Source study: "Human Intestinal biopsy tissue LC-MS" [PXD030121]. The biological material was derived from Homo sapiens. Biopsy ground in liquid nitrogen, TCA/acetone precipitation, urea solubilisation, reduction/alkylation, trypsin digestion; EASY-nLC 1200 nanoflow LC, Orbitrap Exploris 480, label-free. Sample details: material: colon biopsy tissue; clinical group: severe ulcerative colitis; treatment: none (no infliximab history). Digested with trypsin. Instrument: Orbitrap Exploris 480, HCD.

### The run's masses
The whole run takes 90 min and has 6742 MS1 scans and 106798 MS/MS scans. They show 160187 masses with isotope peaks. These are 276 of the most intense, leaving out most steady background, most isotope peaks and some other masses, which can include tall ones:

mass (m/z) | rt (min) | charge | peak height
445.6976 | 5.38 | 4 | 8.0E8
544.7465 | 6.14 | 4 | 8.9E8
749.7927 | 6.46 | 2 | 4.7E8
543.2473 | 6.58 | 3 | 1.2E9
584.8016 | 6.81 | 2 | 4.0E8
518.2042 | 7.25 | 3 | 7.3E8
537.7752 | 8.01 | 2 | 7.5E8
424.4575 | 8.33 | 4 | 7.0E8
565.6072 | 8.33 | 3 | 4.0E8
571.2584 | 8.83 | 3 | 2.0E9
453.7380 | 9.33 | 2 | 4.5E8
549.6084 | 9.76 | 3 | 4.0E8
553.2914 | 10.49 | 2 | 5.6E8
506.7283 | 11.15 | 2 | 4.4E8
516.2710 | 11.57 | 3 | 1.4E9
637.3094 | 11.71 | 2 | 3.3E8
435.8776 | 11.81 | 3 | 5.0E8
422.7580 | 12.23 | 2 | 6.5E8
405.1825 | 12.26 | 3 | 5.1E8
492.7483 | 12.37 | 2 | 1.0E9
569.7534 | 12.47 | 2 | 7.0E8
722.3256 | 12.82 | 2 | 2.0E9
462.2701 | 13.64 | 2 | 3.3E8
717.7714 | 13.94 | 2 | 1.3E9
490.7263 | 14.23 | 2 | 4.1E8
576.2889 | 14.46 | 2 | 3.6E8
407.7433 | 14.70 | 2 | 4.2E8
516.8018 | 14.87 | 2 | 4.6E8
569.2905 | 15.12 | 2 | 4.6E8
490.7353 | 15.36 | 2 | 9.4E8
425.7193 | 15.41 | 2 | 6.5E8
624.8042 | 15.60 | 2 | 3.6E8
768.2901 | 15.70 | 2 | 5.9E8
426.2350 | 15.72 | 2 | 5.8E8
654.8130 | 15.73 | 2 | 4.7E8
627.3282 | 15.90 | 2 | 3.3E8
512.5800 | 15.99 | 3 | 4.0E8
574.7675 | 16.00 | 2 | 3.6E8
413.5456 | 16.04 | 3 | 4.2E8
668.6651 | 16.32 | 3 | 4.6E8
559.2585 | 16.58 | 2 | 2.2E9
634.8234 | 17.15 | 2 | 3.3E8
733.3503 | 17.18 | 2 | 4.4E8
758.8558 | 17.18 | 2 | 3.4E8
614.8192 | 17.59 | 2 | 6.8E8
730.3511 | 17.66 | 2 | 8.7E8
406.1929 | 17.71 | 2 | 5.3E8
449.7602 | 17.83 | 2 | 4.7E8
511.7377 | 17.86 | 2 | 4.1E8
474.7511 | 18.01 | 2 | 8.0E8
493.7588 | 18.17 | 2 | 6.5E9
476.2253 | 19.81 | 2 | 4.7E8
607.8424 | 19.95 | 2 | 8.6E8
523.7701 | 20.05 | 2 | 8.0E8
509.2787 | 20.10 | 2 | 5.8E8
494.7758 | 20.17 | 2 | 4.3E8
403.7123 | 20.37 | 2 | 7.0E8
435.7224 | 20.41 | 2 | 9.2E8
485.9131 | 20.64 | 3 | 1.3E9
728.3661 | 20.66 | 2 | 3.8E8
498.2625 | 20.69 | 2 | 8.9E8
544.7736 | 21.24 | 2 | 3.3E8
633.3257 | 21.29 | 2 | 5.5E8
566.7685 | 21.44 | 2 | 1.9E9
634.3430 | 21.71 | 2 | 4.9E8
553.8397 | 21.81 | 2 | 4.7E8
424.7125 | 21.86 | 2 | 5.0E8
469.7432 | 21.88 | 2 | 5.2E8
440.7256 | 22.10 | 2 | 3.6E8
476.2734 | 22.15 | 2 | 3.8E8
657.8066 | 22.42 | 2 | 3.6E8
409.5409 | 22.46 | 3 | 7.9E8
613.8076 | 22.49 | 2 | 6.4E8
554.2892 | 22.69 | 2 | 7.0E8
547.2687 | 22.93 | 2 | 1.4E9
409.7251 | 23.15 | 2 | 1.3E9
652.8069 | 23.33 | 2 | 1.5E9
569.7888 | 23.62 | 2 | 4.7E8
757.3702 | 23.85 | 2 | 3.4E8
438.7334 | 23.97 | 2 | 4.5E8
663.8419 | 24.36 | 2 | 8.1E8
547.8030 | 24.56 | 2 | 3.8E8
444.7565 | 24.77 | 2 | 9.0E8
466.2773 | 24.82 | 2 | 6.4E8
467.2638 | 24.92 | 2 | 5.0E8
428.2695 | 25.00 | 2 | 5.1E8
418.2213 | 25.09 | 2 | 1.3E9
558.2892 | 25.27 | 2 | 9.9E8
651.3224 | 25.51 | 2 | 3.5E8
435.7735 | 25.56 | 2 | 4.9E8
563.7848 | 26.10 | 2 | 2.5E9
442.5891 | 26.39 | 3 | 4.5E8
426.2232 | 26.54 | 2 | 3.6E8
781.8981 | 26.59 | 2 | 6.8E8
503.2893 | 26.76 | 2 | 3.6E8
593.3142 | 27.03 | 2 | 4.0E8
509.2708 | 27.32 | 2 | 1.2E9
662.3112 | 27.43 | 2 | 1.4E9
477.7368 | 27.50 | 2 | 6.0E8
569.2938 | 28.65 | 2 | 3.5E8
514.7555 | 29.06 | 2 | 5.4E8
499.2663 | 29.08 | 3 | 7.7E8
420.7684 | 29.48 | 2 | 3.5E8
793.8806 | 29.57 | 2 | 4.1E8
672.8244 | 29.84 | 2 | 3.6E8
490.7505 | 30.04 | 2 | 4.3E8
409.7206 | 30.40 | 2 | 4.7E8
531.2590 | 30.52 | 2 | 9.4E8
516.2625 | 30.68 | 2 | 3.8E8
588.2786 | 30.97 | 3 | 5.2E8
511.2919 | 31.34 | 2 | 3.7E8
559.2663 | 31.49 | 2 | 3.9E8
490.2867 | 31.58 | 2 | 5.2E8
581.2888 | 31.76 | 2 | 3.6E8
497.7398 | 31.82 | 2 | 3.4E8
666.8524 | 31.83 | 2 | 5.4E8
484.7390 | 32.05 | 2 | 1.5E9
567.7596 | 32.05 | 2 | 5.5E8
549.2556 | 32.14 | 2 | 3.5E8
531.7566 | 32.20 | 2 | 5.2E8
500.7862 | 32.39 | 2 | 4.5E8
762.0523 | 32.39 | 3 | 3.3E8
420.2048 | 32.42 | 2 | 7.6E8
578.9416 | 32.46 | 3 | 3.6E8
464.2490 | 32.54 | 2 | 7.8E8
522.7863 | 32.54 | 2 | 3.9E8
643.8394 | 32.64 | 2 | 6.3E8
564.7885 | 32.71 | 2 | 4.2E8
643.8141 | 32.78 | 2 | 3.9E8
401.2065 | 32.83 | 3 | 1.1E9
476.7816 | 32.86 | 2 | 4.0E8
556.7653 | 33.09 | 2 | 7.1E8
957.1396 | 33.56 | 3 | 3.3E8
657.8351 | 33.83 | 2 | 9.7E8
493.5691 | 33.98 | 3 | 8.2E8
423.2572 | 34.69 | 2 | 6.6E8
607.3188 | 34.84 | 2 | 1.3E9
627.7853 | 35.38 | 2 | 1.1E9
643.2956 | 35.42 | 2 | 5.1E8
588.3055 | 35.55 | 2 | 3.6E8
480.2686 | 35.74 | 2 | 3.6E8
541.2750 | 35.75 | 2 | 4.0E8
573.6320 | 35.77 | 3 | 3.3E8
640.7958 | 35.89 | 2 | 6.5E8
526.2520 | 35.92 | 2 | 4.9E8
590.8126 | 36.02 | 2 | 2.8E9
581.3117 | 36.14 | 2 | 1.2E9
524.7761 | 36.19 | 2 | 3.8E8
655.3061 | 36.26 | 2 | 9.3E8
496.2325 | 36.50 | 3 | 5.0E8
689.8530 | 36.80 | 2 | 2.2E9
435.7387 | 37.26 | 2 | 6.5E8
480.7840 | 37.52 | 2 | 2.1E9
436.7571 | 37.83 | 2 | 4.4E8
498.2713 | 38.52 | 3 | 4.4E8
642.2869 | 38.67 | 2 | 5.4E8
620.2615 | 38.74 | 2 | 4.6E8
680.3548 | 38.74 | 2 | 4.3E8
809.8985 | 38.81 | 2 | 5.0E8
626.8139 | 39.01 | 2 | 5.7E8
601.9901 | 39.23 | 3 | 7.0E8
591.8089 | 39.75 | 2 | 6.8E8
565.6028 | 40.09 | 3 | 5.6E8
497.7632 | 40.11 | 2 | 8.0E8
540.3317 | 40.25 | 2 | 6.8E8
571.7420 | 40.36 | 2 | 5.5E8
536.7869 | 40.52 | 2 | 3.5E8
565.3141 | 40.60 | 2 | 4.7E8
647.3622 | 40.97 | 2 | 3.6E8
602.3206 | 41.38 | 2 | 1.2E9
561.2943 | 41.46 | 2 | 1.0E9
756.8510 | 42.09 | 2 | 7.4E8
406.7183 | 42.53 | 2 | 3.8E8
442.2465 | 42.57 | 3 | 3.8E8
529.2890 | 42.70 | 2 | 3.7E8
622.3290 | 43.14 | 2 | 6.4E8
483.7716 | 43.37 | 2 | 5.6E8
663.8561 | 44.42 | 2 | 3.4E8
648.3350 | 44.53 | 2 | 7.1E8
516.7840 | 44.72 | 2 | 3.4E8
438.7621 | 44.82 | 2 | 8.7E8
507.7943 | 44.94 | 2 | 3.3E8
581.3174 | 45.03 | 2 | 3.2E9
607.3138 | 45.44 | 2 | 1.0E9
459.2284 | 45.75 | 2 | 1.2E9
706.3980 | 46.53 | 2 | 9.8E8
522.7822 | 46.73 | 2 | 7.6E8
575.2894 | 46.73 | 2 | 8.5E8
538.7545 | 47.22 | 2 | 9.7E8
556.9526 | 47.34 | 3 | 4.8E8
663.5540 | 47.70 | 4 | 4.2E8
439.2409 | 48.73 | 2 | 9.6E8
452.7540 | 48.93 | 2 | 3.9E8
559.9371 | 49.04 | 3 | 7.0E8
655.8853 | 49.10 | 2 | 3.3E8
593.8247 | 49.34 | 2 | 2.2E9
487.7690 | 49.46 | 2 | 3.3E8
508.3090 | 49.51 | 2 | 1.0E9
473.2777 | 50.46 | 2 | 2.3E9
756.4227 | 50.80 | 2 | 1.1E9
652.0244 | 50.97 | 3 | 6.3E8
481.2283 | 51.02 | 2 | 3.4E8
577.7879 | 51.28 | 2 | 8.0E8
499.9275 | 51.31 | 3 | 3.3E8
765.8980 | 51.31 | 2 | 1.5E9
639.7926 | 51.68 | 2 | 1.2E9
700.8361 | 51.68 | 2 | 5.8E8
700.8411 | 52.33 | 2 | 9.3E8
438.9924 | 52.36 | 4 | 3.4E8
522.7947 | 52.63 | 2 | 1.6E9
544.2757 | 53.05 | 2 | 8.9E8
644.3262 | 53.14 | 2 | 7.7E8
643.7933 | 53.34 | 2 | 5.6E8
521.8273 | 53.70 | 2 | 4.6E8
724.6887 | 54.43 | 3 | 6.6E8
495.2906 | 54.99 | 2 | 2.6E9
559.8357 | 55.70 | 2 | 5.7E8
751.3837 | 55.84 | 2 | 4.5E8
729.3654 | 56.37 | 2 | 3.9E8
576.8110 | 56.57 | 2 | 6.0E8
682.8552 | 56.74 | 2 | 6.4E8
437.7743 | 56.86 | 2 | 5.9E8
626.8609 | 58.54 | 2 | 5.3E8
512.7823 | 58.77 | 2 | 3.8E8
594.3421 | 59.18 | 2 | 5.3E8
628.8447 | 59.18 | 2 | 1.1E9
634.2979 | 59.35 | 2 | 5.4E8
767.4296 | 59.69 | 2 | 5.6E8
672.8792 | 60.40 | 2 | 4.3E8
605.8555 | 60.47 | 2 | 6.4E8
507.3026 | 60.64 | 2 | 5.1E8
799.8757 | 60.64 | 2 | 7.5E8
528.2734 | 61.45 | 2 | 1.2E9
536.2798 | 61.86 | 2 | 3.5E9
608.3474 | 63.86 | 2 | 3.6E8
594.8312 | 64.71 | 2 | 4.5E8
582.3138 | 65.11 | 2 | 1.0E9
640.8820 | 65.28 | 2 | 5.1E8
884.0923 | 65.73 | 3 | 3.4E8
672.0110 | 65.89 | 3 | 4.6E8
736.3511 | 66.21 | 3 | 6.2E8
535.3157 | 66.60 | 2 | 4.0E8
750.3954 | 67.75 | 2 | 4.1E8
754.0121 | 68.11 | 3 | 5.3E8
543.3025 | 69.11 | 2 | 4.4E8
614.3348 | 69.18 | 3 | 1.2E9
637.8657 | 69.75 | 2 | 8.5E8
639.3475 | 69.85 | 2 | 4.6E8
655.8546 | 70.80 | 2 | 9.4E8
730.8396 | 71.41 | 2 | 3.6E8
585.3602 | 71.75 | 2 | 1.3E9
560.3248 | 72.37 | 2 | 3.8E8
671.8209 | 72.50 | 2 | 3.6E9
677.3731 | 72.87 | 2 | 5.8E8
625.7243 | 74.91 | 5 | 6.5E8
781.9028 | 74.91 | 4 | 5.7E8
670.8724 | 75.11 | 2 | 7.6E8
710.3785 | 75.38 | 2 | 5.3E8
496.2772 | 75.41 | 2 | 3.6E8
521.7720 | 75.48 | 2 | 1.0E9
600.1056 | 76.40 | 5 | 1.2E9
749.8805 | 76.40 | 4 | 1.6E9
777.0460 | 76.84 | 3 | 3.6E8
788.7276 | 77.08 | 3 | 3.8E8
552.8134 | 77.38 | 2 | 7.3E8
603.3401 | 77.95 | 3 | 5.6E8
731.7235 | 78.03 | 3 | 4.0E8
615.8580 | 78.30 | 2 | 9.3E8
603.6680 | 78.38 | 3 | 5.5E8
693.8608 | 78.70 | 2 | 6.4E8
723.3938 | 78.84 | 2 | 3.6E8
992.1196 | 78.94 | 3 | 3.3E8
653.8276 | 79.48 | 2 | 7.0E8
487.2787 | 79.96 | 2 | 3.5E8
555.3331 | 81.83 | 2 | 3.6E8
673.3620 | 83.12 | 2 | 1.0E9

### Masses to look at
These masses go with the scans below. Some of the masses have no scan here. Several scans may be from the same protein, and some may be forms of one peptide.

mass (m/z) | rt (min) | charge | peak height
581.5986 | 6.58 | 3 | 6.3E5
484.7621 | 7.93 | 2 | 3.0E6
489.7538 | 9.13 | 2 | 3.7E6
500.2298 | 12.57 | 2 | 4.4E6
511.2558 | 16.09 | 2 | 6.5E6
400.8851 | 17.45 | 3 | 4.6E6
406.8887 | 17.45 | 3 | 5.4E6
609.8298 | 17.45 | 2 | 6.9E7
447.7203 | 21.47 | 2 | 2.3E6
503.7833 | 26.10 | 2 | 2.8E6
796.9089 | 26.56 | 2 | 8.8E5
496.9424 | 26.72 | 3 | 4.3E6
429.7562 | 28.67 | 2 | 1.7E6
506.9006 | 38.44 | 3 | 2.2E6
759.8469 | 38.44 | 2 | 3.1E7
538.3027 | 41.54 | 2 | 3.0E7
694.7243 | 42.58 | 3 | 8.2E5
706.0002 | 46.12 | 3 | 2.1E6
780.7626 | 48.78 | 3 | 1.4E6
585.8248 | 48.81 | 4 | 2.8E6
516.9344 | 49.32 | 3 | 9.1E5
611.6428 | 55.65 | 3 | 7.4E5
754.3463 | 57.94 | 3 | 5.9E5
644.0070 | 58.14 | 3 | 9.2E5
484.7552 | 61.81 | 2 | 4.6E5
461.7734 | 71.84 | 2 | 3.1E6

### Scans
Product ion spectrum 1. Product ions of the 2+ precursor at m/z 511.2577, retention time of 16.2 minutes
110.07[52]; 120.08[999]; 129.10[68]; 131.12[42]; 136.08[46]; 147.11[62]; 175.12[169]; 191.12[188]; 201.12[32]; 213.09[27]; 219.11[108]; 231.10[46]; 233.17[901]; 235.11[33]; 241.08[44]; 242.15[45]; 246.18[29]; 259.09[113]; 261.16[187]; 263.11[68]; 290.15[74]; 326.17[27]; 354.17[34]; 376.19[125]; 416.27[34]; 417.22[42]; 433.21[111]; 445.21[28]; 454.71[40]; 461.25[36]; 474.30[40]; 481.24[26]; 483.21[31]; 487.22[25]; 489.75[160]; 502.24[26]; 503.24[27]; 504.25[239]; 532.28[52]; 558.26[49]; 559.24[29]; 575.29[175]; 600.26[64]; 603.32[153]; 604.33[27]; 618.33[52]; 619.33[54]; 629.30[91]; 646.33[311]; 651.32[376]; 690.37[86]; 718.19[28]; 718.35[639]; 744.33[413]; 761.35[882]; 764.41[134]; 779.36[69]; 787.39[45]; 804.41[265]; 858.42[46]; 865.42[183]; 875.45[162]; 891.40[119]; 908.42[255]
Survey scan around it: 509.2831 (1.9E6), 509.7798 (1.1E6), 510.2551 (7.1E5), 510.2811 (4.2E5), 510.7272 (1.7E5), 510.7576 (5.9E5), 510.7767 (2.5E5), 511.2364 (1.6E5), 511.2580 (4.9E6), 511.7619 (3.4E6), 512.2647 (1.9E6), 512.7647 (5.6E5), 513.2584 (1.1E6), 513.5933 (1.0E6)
Identified fragments:
- 120.08: imm F
- 233.17: a2+
- 761.35: y6+
- 744.33: y6-NH3+
- 646.33: y5+
- 908.42: y7+
- 261.16: b2+
- 575.29: y4+
- 175.12: y1+
- 376.19: b3+
- 891.40: y7-NH3+
- 629.30: y5-NH3+
- 290.15: y2+
- 263.11: FD internal
- 558.26: y4-NH3+
- 454.71: y7++
- 461.25: y3+
- 235.11: FD-CO internal
Peptide matches:
1. LFDANK(+43.01)DR (0.90)
Protein: Glucose-6-phosphate isomerase (GPI, P06744)

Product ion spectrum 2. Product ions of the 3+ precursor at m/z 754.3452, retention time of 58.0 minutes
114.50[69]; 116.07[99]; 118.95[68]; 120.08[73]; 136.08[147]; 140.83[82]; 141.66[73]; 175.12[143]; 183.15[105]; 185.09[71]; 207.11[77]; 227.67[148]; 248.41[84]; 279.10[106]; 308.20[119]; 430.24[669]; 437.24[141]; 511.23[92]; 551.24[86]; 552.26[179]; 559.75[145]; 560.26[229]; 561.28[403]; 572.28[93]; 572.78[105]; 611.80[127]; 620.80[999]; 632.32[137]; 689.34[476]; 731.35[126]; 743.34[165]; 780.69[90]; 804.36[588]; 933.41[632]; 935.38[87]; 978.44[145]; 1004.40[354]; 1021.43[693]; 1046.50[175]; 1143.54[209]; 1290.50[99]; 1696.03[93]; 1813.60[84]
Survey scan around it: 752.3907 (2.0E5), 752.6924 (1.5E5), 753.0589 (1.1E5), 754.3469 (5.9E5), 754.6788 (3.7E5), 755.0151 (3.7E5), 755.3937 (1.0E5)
Identified fragments:
- 620.80: y12++
- 1021.43: b8+
- 430.24: y4+
- 933.41: y9+
- 804.36: y8+
- 689.34: y7+
- 561.28: y5+
- 1004.40: b8-NH3+
- 1143.54: y11+
- 552.26: PPLED internal
- 1046.50: y10+
- 743.34: b6+
- 136.08: imm Y
- 559.75: b9++
- 175.12: y1+
- 437.24: PPLE internal
- 632.32: y6+
- 611.80: y12-H2O++
- 308.20: PPL internal
- 279.10: YD internal
- 572.78: y11++ isotope
- 572.28: y11++
- 511.23: b8++
- 551.24: b9-NH3++
- 207.11: y4-NH3++
- 185.09: b2+
Peptide matches:
1. SPWSNK(+43.01)YDPPLEDGAMPSAR (0.80)
Protein: F-actin-capping protein subunit beta (CAPZB, P47756), if the peptide is right

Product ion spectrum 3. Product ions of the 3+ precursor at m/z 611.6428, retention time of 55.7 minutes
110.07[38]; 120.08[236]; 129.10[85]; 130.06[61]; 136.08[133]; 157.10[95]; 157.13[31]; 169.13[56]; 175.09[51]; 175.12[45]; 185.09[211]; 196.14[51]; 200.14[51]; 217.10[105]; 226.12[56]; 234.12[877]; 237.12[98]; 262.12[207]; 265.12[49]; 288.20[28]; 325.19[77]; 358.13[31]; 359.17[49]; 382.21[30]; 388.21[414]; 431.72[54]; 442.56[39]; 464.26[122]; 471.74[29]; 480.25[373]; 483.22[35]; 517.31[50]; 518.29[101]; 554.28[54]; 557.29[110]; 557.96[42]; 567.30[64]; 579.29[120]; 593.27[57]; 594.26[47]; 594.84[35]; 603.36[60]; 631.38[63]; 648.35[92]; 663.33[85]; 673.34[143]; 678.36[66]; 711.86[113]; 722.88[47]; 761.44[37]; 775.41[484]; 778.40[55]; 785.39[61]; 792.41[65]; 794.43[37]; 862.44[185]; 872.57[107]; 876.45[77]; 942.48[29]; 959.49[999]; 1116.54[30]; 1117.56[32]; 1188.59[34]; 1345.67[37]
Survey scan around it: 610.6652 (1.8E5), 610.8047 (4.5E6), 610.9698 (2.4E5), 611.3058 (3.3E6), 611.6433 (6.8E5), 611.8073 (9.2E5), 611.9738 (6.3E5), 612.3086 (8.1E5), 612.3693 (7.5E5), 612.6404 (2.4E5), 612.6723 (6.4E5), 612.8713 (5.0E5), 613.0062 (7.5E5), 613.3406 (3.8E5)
Identified fragments:
- 673.34: y11++
- 136.08: imm Y
- 557.29: y14+++
- 648.35: y5+
- 876.45: y7+
- 567.30: y9++
- 778.40: y13-NH3++
- 517.31: y4+
- 722.88: y12++
- 175.12: y1+
- 761.44: y6+
- 1345.67: y11+
- 288.20: y2+
Peptide matches:
1. YPQVPDEKDLMTQLR (0.90)
Protein: Leucine-rich repeat and calponin homology domain-containing protein 4 (LRCH4, O75427)
Probable second peptide in the scan: NFPSPVDAAFR (2+), giving b2+ 262.12, b3+ 359.17, y4+ 464.26, y5+ 579.29, y6+ 678.36, y7+ 775.41, y8+ 862.44, y9+ 959.49

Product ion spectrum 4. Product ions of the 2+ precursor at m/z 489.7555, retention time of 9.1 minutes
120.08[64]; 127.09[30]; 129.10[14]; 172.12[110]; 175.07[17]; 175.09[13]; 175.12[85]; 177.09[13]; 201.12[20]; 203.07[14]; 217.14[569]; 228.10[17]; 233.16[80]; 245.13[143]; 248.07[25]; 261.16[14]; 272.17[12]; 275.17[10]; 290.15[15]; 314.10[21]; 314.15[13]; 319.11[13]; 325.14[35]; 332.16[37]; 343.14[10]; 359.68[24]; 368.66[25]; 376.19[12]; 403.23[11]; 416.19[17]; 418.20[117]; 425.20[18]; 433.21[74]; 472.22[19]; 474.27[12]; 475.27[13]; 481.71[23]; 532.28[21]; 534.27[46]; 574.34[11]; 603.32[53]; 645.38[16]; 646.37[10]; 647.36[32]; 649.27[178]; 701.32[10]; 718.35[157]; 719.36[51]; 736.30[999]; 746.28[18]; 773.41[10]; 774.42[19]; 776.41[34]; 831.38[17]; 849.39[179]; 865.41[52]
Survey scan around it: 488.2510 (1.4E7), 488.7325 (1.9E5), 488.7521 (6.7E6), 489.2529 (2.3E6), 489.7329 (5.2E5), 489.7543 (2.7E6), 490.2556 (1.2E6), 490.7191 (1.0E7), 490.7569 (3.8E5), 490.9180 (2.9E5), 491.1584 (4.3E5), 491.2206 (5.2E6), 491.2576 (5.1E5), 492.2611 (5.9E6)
Against scan 1, the neutral mass is about 43.00 Da lighter. Shared peaks include scan 1's b2+, b3+, y1+ and y2+. Moved by the same mass, divided by the ion's charge: that scan's y4+ to 532.28, y5+ to 603.32, y6+ to 718.35, y7+ to 865.41, y7++ to 433.21.
Identified fragments:
- 718.35: y6+
- 175.12: y1+
- 233.16: a2+
- 433.21: y7++
- 120.08: imm F
- 603.32: y5+
- 865.41: y7+
- 359.68: y6++
- 532.28: y4+
- 290.15: y2+
- 261.16: b2+
- 376.19: b3+
- 701.32: y6-NH3+
Peptide matches:
1. LFDANKDR (0.99)
Protein: Glucose-6-phosphate isomerase (GPI, P06744)

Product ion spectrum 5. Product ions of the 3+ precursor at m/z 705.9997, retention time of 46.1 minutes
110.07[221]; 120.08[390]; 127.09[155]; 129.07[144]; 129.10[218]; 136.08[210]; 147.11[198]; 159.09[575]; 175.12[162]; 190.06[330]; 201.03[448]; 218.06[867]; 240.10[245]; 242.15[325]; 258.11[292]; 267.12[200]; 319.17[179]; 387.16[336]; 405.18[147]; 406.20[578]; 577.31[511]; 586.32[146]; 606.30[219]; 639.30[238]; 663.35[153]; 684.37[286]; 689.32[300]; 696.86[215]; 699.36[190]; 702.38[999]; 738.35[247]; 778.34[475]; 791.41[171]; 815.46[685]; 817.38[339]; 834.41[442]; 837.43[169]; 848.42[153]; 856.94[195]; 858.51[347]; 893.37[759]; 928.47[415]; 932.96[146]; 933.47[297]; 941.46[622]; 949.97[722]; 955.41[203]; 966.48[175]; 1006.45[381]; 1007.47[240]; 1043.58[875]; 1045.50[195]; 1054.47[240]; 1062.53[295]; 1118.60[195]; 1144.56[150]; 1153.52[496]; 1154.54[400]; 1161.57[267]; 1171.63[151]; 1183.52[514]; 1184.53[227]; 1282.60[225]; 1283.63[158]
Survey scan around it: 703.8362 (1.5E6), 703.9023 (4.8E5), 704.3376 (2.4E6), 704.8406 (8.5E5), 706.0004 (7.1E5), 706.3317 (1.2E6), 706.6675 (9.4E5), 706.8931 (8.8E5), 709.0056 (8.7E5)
Identified fragments:
- 218.06: b2+
- 949.97: y16++
- 941.46: y16-NH3++
- 406.20: y4+
- 159.09: imm W
- 1183.52: b10+
- 577.31: y5+
- 834.41: y7+
- 817.38: y7-NH3+
- 190.06: a2+
- 689.32: y6-NH3+
- 933.47: y8+
- 1062.53: y9+
- 258.11: QE internal
- 1161.57: y10+
- 240.10: QE-H2O internal
- 1054.47: b9+
- 1282.60: b11+
- 110.07: imm H
- 955.41: b8+
- 856.94: y15++
- 1045.50: y9-NH3+
- 699.36: y12++
- 319.17: y3+
- 175.12: y1+
- 848.42: y15-NH3++
- 1144.56: y10-NH3+
Peptide matches:
1. GC(+57.02)WDSIHVVEVQEK(+43.01)SSGR (0.90)
Protein: F-actin-capping protein subunit beta (CAPZB, P47756)

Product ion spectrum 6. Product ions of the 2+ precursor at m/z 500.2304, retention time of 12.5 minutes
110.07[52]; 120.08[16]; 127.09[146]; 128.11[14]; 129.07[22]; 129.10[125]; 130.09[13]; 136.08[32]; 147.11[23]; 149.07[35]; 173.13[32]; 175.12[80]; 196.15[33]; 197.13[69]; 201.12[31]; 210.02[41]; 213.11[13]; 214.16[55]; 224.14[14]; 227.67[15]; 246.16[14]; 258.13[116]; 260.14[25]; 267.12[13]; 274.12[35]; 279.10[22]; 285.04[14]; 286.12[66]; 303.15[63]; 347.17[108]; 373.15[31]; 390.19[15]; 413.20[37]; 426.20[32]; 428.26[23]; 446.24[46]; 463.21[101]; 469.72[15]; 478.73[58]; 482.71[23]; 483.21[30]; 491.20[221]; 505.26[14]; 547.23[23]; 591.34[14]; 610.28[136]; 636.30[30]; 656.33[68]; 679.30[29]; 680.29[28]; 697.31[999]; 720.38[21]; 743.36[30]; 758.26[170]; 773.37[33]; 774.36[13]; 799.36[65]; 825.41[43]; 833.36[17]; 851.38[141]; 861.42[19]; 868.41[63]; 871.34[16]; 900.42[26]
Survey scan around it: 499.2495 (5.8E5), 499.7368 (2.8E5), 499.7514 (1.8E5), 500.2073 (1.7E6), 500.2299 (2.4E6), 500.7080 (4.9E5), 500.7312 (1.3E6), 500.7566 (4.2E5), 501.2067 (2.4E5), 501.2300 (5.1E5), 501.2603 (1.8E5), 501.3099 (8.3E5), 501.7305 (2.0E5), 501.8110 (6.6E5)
Identified fragments:
- 697.31: y5+
- 851.38: y6-NH3+
- 610.28: y4+
- 463.21: y3+
- 175.12: y1+
- 286.12: b2-NH3+
- 303.15: b2+
- 868.41: y6+
- 426.20: y6-NH3++
- 373.15: b3-NH3+
- 679.30: y5-H2O+
- 120.08: imm F
Peptide matches:
1. MK(+43.01)SFC(+57.02)QR (0.85)
2. (+43.01)-MKSFC(+57.02)QR (0.05)
Too few site-determining ions to place the modification firmly.
Protein: Glucose-6-phosphate isomerase (GPI, P06744)

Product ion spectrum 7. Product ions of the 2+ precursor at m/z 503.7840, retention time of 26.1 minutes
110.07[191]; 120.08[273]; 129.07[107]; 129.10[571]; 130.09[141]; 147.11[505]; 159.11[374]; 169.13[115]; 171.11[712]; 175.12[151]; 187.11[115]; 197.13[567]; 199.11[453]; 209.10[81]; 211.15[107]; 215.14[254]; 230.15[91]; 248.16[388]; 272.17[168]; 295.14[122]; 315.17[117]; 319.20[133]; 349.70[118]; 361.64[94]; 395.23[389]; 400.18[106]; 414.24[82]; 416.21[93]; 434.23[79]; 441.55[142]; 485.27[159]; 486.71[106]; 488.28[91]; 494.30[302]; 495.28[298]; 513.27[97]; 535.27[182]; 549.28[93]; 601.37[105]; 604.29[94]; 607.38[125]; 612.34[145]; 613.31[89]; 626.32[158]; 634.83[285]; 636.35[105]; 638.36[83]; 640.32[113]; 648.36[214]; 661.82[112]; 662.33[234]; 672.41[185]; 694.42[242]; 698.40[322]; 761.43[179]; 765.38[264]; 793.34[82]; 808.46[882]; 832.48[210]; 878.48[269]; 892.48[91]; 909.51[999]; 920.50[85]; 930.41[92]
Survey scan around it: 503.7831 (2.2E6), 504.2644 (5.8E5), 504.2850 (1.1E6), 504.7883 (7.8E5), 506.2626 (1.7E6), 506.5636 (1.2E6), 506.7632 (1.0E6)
Identified fragments:
- 909.51: y8+
- 808.46: y7+
- 171.11: a2+
- 129.10: y1-H2O+
- 147.11: y1+
- 199.11: b2+
- 395.23: y3+
- 248.16: y2+
- 494.30: y4+
- 495.28: precursor-NH3++
- 120.08: imm F
- 694.42: y6+
- 485.27: a5+
- 612.34: b6+
- 130.09: y1-NH3+
- 607.38: y5+
- 295.14: b3-H2O+
- 315.17: NSI internal
- 400.18: b4+
- 513.27: b5+
- 416.21: TNSI internal
- 230.15: y2-H2O+
- 892.48: y8-NH3+
- 414.24: NSIV internal
Peptide matches:
1. PTNSIVFTK (0.99)
Protein: Glucose-6-phosphate isomerase (GPI, P06744)

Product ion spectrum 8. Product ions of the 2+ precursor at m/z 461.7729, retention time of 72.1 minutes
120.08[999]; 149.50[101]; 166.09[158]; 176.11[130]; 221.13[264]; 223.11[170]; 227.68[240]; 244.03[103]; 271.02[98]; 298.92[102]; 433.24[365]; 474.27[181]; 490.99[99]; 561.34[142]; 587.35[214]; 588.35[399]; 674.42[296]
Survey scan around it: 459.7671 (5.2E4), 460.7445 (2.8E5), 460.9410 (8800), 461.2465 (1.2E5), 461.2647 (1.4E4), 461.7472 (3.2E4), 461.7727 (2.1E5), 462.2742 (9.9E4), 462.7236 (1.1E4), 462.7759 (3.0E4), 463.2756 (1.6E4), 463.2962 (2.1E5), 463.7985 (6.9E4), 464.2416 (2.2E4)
Identified fragments:
- 120.08: imm F
- 433.24: y4+
- 674.42: y6+
- 221.13: a2+
- 223.11: y2+
- 166.09: y1+
- 561.34: y5+
Peptide matches:
1. FTIKPLGF (0.99)
Protein: Putative phospholipase B-like 2 (PLBD2, Q8NHP8)

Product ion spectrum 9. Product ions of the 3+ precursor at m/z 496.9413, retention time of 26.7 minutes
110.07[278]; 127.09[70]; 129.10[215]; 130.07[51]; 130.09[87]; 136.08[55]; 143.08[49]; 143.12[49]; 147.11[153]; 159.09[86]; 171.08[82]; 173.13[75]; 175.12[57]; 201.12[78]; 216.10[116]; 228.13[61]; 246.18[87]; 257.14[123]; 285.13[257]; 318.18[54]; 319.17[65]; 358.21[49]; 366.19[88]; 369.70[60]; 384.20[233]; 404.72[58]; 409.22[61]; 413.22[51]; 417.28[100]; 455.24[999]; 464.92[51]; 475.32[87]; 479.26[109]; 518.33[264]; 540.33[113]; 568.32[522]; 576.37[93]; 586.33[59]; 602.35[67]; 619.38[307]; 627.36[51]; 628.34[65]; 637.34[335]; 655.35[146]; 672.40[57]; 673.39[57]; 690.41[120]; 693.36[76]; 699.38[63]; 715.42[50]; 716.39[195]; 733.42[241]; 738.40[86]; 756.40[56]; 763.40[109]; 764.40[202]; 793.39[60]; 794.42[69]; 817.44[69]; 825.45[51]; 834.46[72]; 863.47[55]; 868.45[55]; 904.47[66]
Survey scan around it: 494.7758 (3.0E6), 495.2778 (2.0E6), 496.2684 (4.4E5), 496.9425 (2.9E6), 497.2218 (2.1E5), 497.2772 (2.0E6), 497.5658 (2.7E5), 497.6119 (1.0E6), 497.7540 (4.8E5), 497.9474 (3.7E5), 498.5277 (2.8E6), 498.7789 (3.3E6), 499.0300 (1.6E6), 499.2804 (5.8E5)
Identified fragments:
- 455.24: b4+
- 568.32: b5+
- 637.34: b6-H2O+
- 619.38: y5+
- 110.07: imm H
- 518.33: y4+
- 285.13: b2+
- 733.42: y6+
- 384.20: b3+
- 129.10: y1-H2O+
- 716.39: y6-NH3+
- 147.11: y1+
- 655.35: b6+
- 257.14: a2+
- 216.10: TN internal
- 417.28: y3+
- 366.19: b3-H2O+
- 130.09: y1-NH3+
- 246.18: y2+
- 738.40: b7-H2O+
- 201.12: LS internal
- 173.13: LS-CO internal
- 834.46: y7+
- 817.44: y7-NH3+
- 602.35: y5-NH3+
- 904.47: y8-NH3+
- 319.17: b6-H2O++
- 409.22: y7-NH3++
- 369.70: b7-H2O++
- 756.40: b7+
- 318.18: FVA internal
- 627.36: a6+
- 358.21: y6-H2O++
Peptide matches:
1. HFVALSTNTTK(+43.01)VK (0.90)
Protein: Glucose-6-phosphate isomerase (GPI, P06744)

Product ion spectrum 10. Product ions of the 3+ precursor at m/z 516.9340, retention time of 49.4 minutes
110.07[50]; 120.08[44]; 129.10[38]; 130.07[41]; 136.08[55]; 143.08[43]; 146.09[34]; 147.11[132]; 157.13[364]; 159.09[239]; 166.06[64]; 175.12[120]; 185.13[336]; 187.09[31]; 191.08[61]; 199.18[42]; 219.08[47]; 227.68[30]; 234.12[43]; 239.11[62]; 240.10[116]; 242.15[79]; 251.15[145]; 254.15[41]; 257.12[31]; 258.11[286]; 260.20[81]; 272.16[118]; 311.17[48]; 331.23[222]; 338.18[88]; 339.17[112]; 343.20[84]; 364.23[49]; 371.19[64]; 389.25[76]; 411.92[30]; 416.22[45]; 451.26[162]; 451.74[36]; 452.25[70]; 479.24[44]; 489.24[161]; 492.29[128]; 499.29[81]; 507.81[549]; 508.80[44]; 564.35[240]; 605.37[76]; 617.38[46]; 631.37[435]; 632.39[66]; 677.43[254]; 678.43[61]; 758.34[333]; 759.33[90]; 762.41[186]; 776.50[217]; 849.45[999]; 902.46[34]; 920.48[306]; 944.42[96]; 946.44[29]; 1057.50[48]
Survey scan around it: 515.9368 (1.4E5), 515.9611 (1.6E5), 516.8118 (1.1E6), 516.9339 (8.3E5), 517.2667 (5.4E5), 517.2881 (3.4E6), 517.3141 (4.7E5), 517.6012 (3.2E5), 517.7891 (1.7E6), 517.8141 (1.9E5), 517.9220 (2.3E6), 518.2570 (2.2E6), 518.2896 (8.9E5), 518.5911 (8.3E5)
Identified fragments:
- 758.34: y7+
- 159.09: imm W
- 489.24: y4+
- 251.15: b2+
- 492.29: b4+
- 175.12: y1+
- 944.42: y8+
- 605.37: b5+
- 110.07: imm H
- 364.23: b3+
- 1057.50: y9+
- 479.24: y12+++
Peptide matches:
1. IHLQLWDT(-18.01)AGQER (0.45)
2. IHLQLWD(-18.01)TAGQER (0.45)
Too few site-determining ions to place the modification firmly.
Protein: Ras-related protein Rab-27A (RAB27A, P51159)

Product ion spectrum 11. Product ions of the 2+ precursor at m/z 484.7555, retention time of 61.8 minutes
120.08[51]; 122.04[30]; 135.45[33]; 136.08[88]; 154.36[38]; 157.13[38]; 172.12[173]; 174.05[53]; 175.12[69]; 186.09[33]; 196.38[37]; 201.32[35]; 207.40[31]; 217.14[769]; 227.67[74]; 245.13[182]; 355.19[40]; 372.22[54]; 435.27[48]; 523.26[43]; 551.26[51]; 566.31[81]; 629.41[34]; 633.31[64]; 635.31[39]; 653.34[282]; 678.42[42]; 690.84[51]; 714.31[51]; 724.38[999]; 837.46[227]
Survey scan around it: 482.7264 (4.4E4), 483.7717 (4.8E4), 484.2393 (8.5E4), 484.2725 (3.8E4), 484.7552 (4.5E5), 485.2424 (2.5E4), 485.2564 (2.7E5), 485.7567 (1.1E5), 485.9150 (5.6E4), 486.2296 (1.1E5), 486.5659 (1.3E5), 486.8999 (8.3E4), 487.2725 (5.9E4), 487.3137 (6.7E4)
Identified fragments:
- 724.38: y6+
- 217.14: a2+
- 653.34: y5+
- 837.46: y7+
- 245.13: b2+
- 566.31: y4+
- 175.12: y1+
- 120.08: imm F
- 435.27: y3+
Peptide matches:
1. MLASMIFR (0.99)
Protein: Casein kinase II subunit alpha (CSNK2A1, P68400) (or a close relative)

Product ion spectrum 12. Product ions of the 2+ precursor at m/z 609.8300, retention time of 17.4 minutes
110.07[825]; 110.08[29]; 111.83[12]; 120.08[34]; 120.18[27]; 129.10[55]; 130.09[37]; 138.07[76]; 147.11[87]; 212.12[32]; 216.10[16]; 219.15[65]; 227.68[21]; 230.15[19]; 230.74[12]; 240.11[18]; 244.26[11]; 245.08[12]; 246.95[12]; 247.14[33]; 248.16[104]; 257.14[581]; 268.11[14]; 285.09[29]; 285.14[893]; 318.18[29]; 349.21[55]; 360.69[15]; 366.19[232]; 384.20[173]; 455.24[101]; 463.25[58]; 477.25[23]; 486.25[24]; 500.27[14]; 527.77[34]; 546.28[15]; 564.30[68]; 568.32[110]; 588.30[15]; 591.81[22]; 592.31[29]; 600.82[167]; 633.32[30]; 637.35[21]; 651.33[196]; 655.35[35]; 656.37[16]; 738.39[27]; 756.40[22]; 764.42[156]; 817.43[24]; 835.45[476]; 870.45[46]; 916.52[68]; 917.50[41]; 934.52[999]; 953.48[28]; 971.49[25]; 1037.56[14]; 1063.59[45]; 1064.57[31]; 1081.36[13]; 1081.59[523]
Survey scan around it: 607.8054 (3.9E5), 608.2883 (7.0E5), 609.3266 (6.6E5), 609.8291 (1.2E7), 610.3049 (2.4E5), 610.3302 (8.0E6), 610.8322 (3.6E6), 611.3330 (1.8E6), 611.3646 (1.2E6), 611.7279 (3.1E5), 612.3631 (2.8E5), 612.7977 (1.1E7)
Compared with scan 9, the neutral mass is about 270.16 Da lighter. Recurring here: that scan's b2+, b3+, b4+, b5+, b6+, b7+ and y1+. Moved by the same mass: scan 9's y6+ to 463.25 (y4+ here), y7+ to 564.30 (y5+ here).
Identified fragments:
- 934.52: y9+
- 285.14: b2+
- 110.07: imm H
- 257.14: a2+
- 1081.59: y10+
- 835.45: y8+
- 366.19: b3-H2O+
- 651.33: y6+
- 384.20: b3+
- 600.82: precursor-H2O++
- 764.42: y7+
- 568.32: b5+
- 248.16: y2+
- 455.24: b4+
- 147.11: y1+
- 916.52: y9-H2O+
- 564.30: y5+
- 219.15: FV-CO internal
- 463.25: y4+
- 349.21: y3+
- 129.10: y1-H2O+
- 870.45: b8+
- 1063.59: y10-H2O+
- 917.50: y9-NH3+
- 130.09: y1-NH3+
- 655.35: b6+
- 527.77: b10-H2O++
- 120.08: imm F
- 247.14: FV internal
- 1064.57: y10-NH3+
- 633.32: y6-H2O+
- 318.18: FVA internal
- 953.48: b9-H2O+
- 738.39: b7-H2O+
- 971.49: b9+
- 486.25: b9++
- 817.43: y8-H2O+
- 477.25: b9-H2O++
- 756.40: b7+
- 637.35: b6-H2O+
- 230.15: y2-H2O+
- 216.10: TN internal
Peptide matches:
1. HFVALSTNTTK (0.99)
Protein: Glucose-6-phosphate isomerase (GPI, P06744)

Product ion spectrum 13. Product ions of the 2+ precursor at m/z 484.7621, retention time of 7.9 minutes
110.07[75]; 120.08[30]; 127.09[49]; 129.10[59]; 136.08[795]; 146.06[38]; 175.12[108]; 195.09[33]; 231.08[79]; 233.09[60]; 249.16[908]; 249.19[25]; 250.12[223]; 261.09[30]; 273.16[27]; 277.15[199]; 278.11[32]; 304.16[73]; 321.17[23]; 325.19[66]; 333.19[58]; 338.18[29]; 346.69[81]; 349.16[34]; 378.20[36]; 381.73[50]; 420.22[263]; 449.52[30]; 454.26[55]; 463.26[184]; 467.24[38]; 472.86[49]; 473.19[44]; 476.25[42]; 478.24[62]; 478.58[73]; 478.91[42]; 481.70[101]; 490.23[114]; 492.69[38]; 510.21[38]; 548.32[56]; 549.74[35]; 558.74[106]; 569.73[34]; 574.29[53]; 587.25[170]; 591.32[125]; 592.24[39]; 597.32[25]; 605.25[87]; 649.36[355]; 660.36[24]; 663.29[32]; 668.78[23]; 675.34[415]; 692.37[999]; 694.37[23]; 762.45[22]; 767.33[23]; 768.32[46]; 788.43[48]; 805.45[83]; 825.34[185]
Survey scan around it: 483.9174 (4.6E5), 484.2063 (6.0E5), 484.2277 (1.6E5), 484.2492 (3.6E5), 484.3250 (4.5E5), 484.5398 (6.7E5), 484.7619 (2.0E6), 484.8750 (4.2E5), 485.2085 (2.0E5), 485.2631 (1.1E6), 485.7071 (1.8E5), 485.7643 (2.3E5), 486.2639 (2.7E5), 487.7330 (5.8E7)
Identified fragments:
- 692.37: y6+
- 249.16: a2+
- 136.08: imm Y
- 675.34: b6-H2O+
- 420.22: y4+
- 277.15: b2+
- 591.32: y5+
- 175.12: y1+
- 805.45: y7+
- 346.69: y6++
- 333.19: y3+
- 574.29: y5-NH3+
- 788.43: y7-NH3+
- 476.25: precursor-NH3++
- 378.20: b3+
- 338.18: b6-H2O++
- 273.16: TK(+43.01) internal
Peptide matches:
1. YITK(+43.01)SGTR (0.90)
Protein: Glucose-6-phosphate isomerase (GPI, P06744)

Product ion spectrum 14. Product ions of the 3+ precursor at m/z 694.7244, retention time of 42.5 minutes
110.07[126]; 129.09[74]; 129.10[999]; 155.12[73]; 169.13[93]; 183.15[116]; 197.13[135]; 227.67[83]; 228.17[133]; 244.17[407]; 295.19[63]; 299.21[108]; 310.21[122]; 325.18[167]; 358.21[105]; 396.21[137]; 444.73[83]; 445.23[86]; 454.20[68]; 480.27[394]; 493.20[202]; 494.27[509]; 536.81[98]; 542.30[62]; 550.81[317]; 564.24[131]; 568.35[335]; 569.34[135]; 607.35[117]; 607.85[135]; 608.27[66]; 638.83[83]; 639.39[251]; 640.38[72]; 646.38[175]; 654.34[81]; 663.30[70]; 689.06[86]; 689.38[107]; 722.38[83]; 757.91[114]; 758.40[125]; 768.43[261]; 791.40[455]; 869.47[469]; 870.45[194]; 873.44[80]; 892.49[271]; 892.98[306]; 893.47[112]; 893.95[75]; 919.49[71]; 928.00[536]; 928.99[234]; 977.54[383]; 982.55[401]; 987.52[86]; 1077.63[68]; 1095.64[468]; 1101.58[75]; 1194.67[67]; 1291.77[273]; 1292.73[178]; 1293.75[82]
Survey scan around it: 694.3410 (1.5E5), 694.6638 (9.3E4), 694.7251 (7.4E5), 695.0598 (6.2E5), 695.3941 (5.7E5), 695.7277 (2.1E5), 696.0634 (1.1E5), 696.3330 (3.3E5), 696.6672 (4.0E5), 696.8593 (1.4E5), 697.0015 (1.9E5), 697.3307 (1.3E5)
Identified fragments: none
Peptide matches: not identified

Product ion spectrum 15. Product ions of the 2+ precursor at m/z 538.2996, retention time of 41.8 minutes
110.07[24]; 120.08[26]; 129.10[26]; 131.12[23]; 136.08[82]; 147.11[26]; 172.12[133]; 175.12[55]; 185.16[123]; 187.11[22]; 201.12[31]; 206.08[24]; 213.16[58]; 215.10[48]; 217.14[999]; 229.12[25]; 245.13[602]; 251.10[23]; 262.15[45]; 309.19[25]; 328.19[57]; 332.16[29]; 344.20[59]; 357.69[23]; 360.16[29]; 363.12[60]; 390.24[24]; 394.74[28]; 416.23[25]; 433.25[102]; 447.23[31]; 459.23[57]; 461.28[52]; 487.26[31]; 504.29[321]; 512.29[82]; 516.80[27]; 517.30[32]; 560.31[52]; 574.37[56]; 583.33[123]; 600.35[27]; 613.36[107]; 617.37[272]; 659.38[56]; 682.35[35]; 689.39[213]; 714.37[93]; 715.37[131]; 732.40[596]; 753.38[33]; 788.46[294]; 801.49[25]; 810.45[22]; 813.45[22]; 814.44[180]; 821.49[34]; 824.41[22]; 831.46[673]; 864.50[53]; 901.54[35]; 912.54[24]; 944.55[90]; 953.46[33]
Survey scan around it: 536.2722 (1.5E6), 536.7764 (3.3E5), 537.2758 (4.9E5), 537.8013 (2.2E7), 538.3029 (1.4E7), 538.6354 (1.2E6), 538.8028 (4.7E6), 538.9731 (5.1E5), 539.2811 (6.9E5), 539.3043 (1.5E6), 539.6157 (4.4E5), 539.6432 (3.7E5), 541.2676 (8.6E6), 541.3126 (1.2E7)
Identified fragments:
- 217.14: a2+
- 831.46: y7+
- 245.13: b2+
- 732.40: y6+
- 504.29: y4+
- 617.37: y5+
- 814.44: b7+
- 715.37: y6-NH3+
- 185.16: LV-CO internal
- 433.25: y3+
- 944.55: y8+
- 344.20: b3+
- 213.16: LV internal
- 459.23: b4+
- 328.19: LVD internal
- 175.12: y1+
- 215.10: VD internal
- 262.15: y2+
- 487.26: y4-NH3+
- 201.12: DL-CO internal
- 600.35: y5-NH3+
- 309.19: y5++
- 416.23: y3-NH3+
- 229.12: DL internal
- 187.11: VD-CO internal
- 813.45: y7-H2O+
Peptide matches:
1. MLVDLAK(+43.01)SR (0.90)
Protein: Glucose-6-phosphate isomerase (GPI, P06744)

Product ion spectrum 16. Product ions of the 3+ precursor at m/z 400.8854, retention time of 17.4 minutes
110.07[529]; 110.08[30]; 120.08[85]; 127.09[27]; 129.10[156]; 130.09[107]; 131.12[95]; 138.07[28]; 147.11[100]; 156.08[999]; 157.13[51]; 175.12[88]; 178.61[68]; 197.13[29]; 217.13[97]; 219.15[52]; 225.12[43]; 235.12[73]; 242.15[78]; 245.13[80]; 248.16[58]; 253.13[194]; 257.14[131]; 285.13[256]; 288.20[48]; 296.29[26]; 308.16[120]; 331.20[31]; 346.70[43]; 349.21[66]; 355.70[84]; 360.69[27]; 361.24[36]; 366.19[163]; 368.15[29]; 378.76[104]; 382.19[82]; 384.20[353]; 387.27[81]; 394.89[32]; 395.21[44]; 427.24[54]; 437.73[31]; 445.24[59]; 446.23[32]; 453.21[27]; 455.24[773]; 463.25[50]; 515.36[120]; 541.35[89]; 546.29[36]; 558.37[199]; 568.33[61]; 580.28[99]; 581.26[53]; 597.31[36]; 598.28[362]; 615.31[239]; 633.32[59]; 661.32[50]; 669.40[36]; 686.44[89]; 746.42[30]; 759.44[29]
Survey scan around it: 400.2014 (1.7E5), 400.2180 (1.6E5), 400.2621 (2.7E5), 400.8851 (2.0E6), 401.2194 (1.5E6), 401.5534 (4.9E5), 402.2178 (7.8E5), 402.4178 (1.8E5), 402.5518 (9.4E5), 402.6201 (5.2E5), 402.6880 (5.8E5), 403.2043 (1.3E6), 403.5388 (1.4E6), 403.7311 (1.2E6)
Relative to scan 12, this peptide measures about 18.01 Da lighter. Shared peaks include that scan's b2+, b3+, b4+, b5+, y1+, y2+, y3+ and y4+. Moved by the same mass: that scan's y5+ to 546.29, y6+ to 633.32, y7+ to 746.42.
Identified fragments:
- 455.24: b4+
- 110.07: imm H
- 384.20: b3+
- 285.13: b2+
- 615.31: y6-H2O+
- 366.19: b3-H2O+
- 129.10: y1-H2O+
- 257.14: a2+
- 308.16: y6-H2O++
- 130.09: y1-NH3+
- 147.11: y1+
- 120.08: imm F
- 349.21: y3+
- 568.33: b5+
- 633.32: y6+
- 445.24: y4-H2O+
- 248.16: y2+
- 427.24: a4+
- 463.25: y4+
- 395.21: precursor-NH3+++
- 546.29: y5+
- 394.89: precursor-H2O+++
- 446.23: y4-NH3+
- 331.20: y3-H2O+
- 746.42: y7+
- 360.69: b7-H2O++
Peptide matches:
1. HFVALST(-18.01)NTTK (0.70)
2. HFVALS(-18.01)TNTTK (0.20)
Too few site-determining ions to place the modification firmly.
Protein: Glucose-6-phosphate isomerase (GPI, P06744)

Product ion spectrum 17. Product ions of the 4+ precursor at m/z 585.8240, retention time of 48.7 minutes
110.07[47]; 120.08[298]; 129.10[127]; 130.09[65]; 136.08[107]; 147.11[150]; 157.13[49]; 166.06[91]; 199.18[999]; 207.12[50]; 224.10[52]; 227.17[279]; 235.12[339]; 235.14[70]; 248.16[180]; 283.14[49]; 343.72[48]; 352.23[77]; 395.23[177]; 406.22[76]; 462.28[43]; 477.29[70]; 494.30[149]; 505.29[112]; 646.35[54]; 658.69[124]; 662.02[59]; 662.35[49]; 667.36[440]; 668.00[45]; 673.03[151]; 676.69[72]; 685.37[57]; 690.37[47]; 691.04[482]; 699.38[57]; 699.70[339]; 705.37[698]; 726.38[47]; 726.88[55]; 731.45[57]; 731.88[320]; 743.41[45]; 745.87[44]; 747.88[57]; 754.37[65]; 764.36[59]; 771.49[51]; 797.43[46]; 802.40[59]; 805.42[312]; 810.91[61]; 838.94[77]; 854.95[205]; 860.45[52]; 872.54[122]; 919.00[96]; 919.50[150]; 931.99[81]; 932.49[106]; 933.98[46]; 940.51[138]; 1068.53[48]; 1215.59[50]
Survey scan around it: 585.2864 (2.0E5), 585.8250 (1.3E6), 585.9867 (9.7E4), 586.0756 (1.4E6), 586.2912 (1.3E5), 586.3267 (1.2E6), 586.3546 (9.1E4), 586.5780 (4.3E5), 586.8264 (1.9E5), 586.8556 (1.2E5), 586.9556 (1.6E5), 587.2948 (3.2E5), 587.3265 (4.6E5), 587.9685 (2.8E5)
Relative to scan 7, the neutral mass is about 1333.71 Da heavier. Shared peaks include that scan's y1+, y2+, y3+ and y4+.
Identified fragments:
- 199.18: a2+
- 705.37: y18+++
- 667.36: y12++
- 235.12: PH internal
- 731.88: y13++
- 805.42: y14++
- 120.08: imm F
- 227.17: b2+
- 854.95: y15++
- 248.16: y2+
- 395.23: y3+
- 673.03: y17+++
- 147.11: y1+
- 494.30: y4+
- 940.51: y16++
- 129.10: y1-H2O+
- 505.29: PHK(+43.01)V internal
- 932.49: y16-NH3++ isotope
- 931.99: y16-NH3++
- 406.22: PHK(+43.01) internal
- 130.09: y1-NH3+
- 731.45: b6+
- 207.12: PH-CO internal
- 110.07: imm H
Peptide matches:
1. LLPHK(+43.01)VFEGNRPTNSIVFTK (0.85)
Protein: Glucose-6-phosphate isomerase (GPI, P06744)

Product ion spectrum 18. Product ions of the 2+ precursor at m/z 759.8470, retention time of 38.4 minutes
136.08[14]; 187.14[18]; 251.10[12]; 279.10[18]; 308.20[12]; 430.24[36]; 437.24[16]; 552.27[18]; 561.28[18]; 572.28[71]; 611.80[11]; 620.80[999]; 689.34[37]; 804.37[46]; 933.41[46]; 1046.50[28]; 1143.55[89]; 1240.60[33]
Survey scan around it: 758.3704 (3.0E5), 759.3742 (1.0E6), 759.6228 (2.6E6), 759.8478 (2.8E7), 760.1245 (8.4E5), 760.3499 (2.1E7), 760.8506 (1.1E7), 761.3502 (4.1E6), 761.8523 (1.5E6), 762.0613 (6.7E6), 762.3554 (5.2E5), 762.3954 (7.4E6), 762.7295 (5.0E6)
Identified fragments:
- 620.80: y12++
- 1143.55: y11+
- 572.28: y11++
- 933.41: y9+
- 804.37: y8+
- 689.34: y7+
- 430.24: y4+
- 1240.60: y12+
- 1046.50: y10+
- 552.27: PPLED internal
- 279.10: b2+
- 561.28: y5+
- 437.24: PPLE internal
- 136.08: imm Y
- 251.10: a2+
- 308.20: PPL internal
- 611.80: y12-H2O++
Peptide matches:
1. YDPPLEDGAMPSAR (0.99)
Protein: F-actin-capping protein subunit beta (CAPZB, P47756)

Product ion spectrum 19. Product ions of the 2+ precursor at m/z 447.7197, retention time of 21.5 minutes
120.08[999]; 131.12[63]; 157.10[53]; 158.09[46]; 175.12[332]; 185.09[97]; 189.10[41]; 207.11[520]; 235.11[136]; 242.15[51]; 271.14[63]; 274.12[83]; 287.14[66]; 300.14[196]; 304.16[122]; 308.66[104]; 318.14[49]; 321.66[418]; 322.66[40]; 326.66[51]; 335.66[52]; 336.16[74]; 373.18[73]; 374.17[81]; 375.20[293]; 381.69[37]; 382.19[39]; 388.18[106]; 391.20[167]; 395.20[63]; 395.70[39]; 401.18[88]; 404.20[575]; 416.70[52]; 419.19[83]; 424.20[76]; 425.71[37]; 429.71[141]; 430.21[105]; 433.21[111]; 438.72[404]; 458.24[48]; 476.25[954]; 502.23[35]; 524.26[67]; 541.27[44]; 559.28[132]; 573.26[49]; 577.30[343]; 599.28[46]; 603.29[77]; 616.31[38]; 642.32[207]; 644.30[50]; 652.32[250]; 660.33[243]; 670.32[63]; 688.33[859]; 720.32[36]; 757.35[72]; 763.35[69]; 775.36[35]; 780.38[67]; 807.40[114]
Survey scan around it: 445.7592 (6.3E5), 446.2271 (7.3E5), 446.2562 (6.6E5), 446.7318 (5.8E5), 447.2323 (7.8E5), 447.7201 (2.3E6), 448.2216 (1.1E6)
Identified fragments:
- 120.08: imm F
- 438.72: precursor-H2O++
- 175.12: y1+
- 375.20: b3+
- 304.16: y2+
- 433.21: y3+
- 763.35: y6-NH3+
- 780.38: y6+
- 287.14: y2-NH3+
- 573.26: b5-H2O+
- 158.09: y1-NH3+
- 382.19: y6-NH3++
- 381.69: y6-H2O++
- 720.32: b6+
- 502.23: y4-H2O+
Peptide matches:
1. NLFSEER (0.50)
2. (+43.01)-LFATDER (0.10)
The evidence is split between these peptides.

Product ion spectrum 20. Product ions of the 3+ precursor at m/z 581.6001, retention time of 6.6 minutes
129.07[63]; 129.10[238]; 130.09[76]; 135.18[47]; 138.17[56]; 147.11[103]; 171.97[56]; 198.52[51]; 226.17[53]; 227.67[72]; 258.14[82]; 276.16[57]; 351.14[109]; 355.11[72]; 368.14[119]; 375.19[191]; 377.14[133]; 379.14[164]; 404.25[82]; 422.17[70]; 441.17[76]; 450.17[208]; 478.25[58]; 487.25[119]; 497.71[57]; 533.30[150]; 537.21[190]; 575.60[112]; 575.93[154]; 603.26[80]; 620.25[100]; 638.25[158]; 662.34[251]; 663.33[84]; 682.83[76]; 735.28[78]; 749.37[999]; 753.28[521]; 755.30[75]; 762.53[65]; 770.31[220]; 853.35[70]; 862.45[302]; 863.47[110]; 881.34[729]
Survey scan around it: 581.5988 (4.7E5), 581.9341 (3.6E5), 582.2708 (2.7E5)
Identified fragments:
- 749.37: y6+
- 881.34: b9+
- 753.28: b8+
- 862.45: y7+
- 662.34: y5+
- 129.10: y1-H2O+
- 450.17: b5+
- 375.19: y6++
- 537.21: b6+
- 379.14: b4+
- 638.25: b7+
- 575.93: precursor-NH3+++
- 533.30: y4+
- 377.14: b8++
- 487.25: y8-NH3++
- 368.14: b8-H2O++
- 575.60: precursor-H2O+++
- 351.14: a4+
- 147.11: y1+
- 620.25: b7-H2O+
- 404.25: y3+
- 258.14: y2-H2O+
- 441.17: b9++
- 130.09: y1-NH3+
- 682.83: y12++
- 853.35: a9+
- 497.71: b10++
- 276.16: y2+
Peptide matches:
1. SN(-17.03)GHASTDQLSEEKEK (0.70)
Protein: Ras-related protein Rab-27A (RAB27A, P51159), if the peptide is right

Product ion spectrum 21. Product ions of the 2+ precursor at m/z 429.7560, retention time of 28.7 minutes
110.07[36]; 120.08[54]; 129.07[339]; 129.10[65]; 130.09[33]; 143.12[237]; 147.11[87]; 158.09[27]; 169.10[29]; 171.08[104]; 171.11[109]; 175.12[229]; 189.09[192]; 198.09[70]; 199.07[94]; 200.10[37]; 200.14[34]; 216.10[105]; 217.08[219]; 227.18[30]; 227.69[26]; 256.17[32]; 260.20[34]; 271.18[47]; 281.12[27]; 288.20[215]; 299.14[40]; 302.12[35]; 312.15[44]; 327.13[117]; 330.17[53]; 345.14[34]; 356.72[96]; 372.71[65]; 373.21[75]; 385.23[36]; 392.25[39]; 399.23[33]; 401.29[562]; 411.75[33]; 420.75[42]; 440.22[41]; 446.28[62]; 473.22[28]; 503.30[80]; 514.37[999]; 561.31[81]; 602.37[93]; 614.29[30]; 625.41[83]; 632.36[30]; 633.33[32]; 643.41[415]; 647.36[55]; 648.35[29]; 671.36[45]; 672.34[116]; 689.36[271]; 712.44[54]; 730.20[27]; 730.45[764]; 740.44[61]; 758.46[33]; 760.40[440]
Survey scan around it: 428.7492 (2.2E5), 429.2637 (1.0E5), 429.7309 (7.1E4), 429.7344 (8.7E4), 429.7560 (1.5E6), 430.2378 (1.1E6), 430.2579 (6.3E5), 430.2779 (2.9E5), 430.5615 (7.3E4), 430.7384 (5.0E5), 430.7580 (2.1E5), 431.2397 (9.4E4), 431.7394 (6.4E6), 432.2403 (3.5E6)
Identified fragments:
- 514.37: y4+
- 730.45: y6+
- 401.29: y3+
- 643.41: y5+
- 129.07: b2+
- 175.12: y1+
- 217.08: SE internal
- 288.20: y2+
- 189.09: SE-CO internal
- 327.13: b4-H2O+
- 216.10: b3+
- 356.72: y6-H2O++
- 199.07: SE-H2O internal
- 625.41: y5-H2O+
- 198.09: b3-H2O+
- 712.44: y6-H2O+
- 330.17: SEI internal
- 271.18: y2-NH3+
- 312.15: SEI-H2O internal
- 420.75: precursor-H2O++
- 440.22: b5-H2O+
- 345.14: b4+
- 227.18: II internal
- 158.09: y1-NH3+
Peptide matches:
1. GASEIILR (0.99)
Protein: Plasma membrane calcium-transporting ATPase 4 (ATP2B4, P23634)

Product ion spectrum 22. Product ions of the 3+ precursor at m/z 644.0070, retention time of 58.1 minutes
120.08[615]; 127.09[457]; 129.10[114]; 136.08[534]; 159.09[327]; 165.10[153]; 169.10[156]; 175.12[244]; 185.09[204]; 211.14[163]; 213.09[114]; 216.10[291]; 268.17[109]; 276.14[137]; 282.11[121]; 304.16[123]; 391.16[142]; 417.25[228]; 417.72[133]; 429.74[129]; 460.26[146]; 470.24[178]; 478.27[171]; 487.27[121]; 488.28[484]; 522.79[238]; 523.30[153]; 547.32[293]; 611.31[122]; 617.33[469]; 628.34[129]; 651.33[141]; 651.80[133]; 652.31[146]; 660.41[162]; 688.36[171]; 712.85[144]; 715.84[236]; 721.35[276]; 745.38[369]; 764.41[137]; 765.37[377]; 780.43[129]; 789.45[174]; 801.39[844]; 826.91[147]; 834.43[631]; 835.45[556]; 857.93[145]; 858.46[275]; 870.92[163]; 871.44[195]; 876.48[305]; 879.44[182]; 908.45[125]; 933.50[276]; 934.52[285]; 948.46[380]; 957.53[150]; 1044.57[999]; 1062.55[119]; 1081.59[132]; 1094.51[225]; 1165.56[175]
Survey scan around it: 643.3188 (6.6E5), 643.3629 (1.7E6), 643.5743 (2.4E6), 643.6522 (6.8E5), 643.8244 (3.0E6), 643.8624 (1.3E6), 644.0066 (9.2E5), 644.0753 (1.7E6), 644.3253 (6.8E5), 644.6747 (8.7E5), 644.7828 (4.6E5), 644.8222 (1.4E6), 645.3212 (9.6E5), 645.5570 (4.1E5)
Identified fragments:
- 120.08: imm F
- 835.45: y8+
- 934.52: y9+
- 185.09: a2+
- 651.33: y6+
- 764.41: y7+
- 1081.59: y10+
- 780.43: y14++
- 282.11: b3-H2O+
- 129.10: y1-H2O+
- 213.09: b2+
Peptide matches:
1. DPSAVAK(+43.01)HFVALSTNTTK (0.40)
Protein: Glucose-6-phosphate isomerase (GPI, P06744), if the peptide is right

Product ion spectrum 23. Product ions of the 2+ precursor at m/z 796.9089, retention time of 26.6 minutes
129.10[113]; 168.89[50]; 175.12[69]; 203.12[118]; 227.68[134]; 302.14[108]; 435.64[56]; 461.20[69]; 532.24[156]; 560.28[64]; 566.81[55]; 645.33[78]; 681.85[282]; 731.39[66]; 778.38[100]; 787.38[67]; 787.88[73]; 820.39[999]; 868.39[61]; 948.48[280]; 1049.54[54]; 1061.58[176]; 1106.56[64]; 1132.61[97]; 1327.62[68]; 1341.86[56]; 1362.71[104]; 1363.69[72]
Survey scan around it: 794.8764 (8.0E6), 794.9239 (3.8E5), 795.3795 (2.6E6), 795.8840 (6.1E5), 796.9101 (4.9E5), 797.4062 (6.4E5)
Identified fragments:
- 820.39: y8+
- 681.85: y13++
- 948.48: y9+
- 1061.58: y10+
- 532.24: b5+
- 203.12: a2+
- 302.14: TEA internal
- 1362.71: y13+
- 1132.61: y11+
- 645.33: b6+
- 175.12: y1+
- 461.20: b4+
- 731.39: y14++
- 560.28: y6+
- 566.81: y11++
Peptide matches:
1. MVTEALKPYSSGGPR (0.99)
Protein: Glucose-6-phosphate isomerase (GPI, P06744)

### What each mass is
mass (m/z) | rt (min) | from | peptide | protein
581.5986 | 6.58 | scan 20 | SN(-17.03)GHASTDQLSEEKEK (uncertain) | RAB27A, if the peptide is right
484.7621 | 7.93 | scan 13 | YITK(+43.01)SGTR | GPI
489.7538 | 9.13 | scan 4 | LFDANKDR | GPI
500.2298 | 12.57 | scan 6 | MK(+43.01)SFC(+57.02)QR (site uncertain) | GPI
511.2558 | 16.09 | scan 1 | LFDANK(+43.01)DR | GPI
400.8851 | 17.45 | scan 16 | HFVALST(-18.01)NTTK (site uncertain) | GPI
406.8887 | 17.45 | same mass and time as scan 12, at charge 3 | HFVALSTNTTK | GPI
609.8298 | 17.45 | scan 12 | HFVALSTNTTK | GPI
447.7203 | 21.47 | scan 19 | NLFSEER (only a guess) | -
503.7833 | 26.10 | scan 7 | PTNSIVFTK | GPI
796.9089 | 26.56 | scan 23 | MVTEALKPYSSGGPR | GPI
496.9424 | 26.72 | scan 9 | HFVALSTNTTK(+43.01)VK | GPI
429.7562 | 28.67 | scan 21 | GASEIILR | ATP2B4
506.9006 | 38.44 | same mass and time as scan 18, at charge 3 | YDPPLEDGAMPSAR | CAPZB
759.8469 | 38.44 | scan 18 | YDPPLEDGAMPSAR | CAPZB
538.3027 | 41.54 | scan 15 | MLVDLAK(+43.01)SR | GPI
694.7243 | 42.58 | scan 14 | unlabelled | -
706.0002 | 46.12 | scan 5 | GC(+57.02)WDSIHVVEVQEK(+43.01)SSGR | CAPZB
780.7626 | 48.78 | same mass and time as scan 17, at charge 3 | LLPHK(+43.01)VFEGNRPTNSIVFTK | GPI
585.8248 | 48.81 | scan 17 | LLPHK(+43.01)VFEGNRPTNSIVFTK | GPI
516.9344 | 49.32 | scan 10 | IHLQLWDT(-18.01)AGQER (site uncertain) | RAB27A
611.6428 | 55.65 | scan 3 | YPQVPDEKDLMTQLR | LRCH4
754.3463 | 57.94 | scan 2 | SPWSNK(+43.01)YDPPLEDGAMPSAR (uncertain) | CAPZB, if the peptide is right
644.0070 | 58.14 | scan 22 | DPSAVAK(+43.01)HFVALSTNTTK (only a guess) | GPI, if the peptide is right
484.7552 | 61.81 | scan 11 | MLASMIFR | CSNK2A1 (or a close relative)
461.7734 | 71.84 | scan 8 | FTIKPLGF | PLBD2

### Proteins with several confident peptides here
- Scans 1, 4, 6, 7, 9, 12, 13, 15, 16, 17 and 23: 9 peptides of Glucose-6-phosphate isomerase (GPI, P06744). These scans cover residues 29-36, 67-75, 129-135, 166-180, 242-254, 363-370 and 462-481 of its 558 residues. Scan 22 may belong here too.
- Scans 5 and 18: 2 peptides of F-actin-capping protein subunit beta (CAPZB, P47756). These scans cover residues 79-92 and 146-163 of its 272 residues. Scan 2 may belong here too.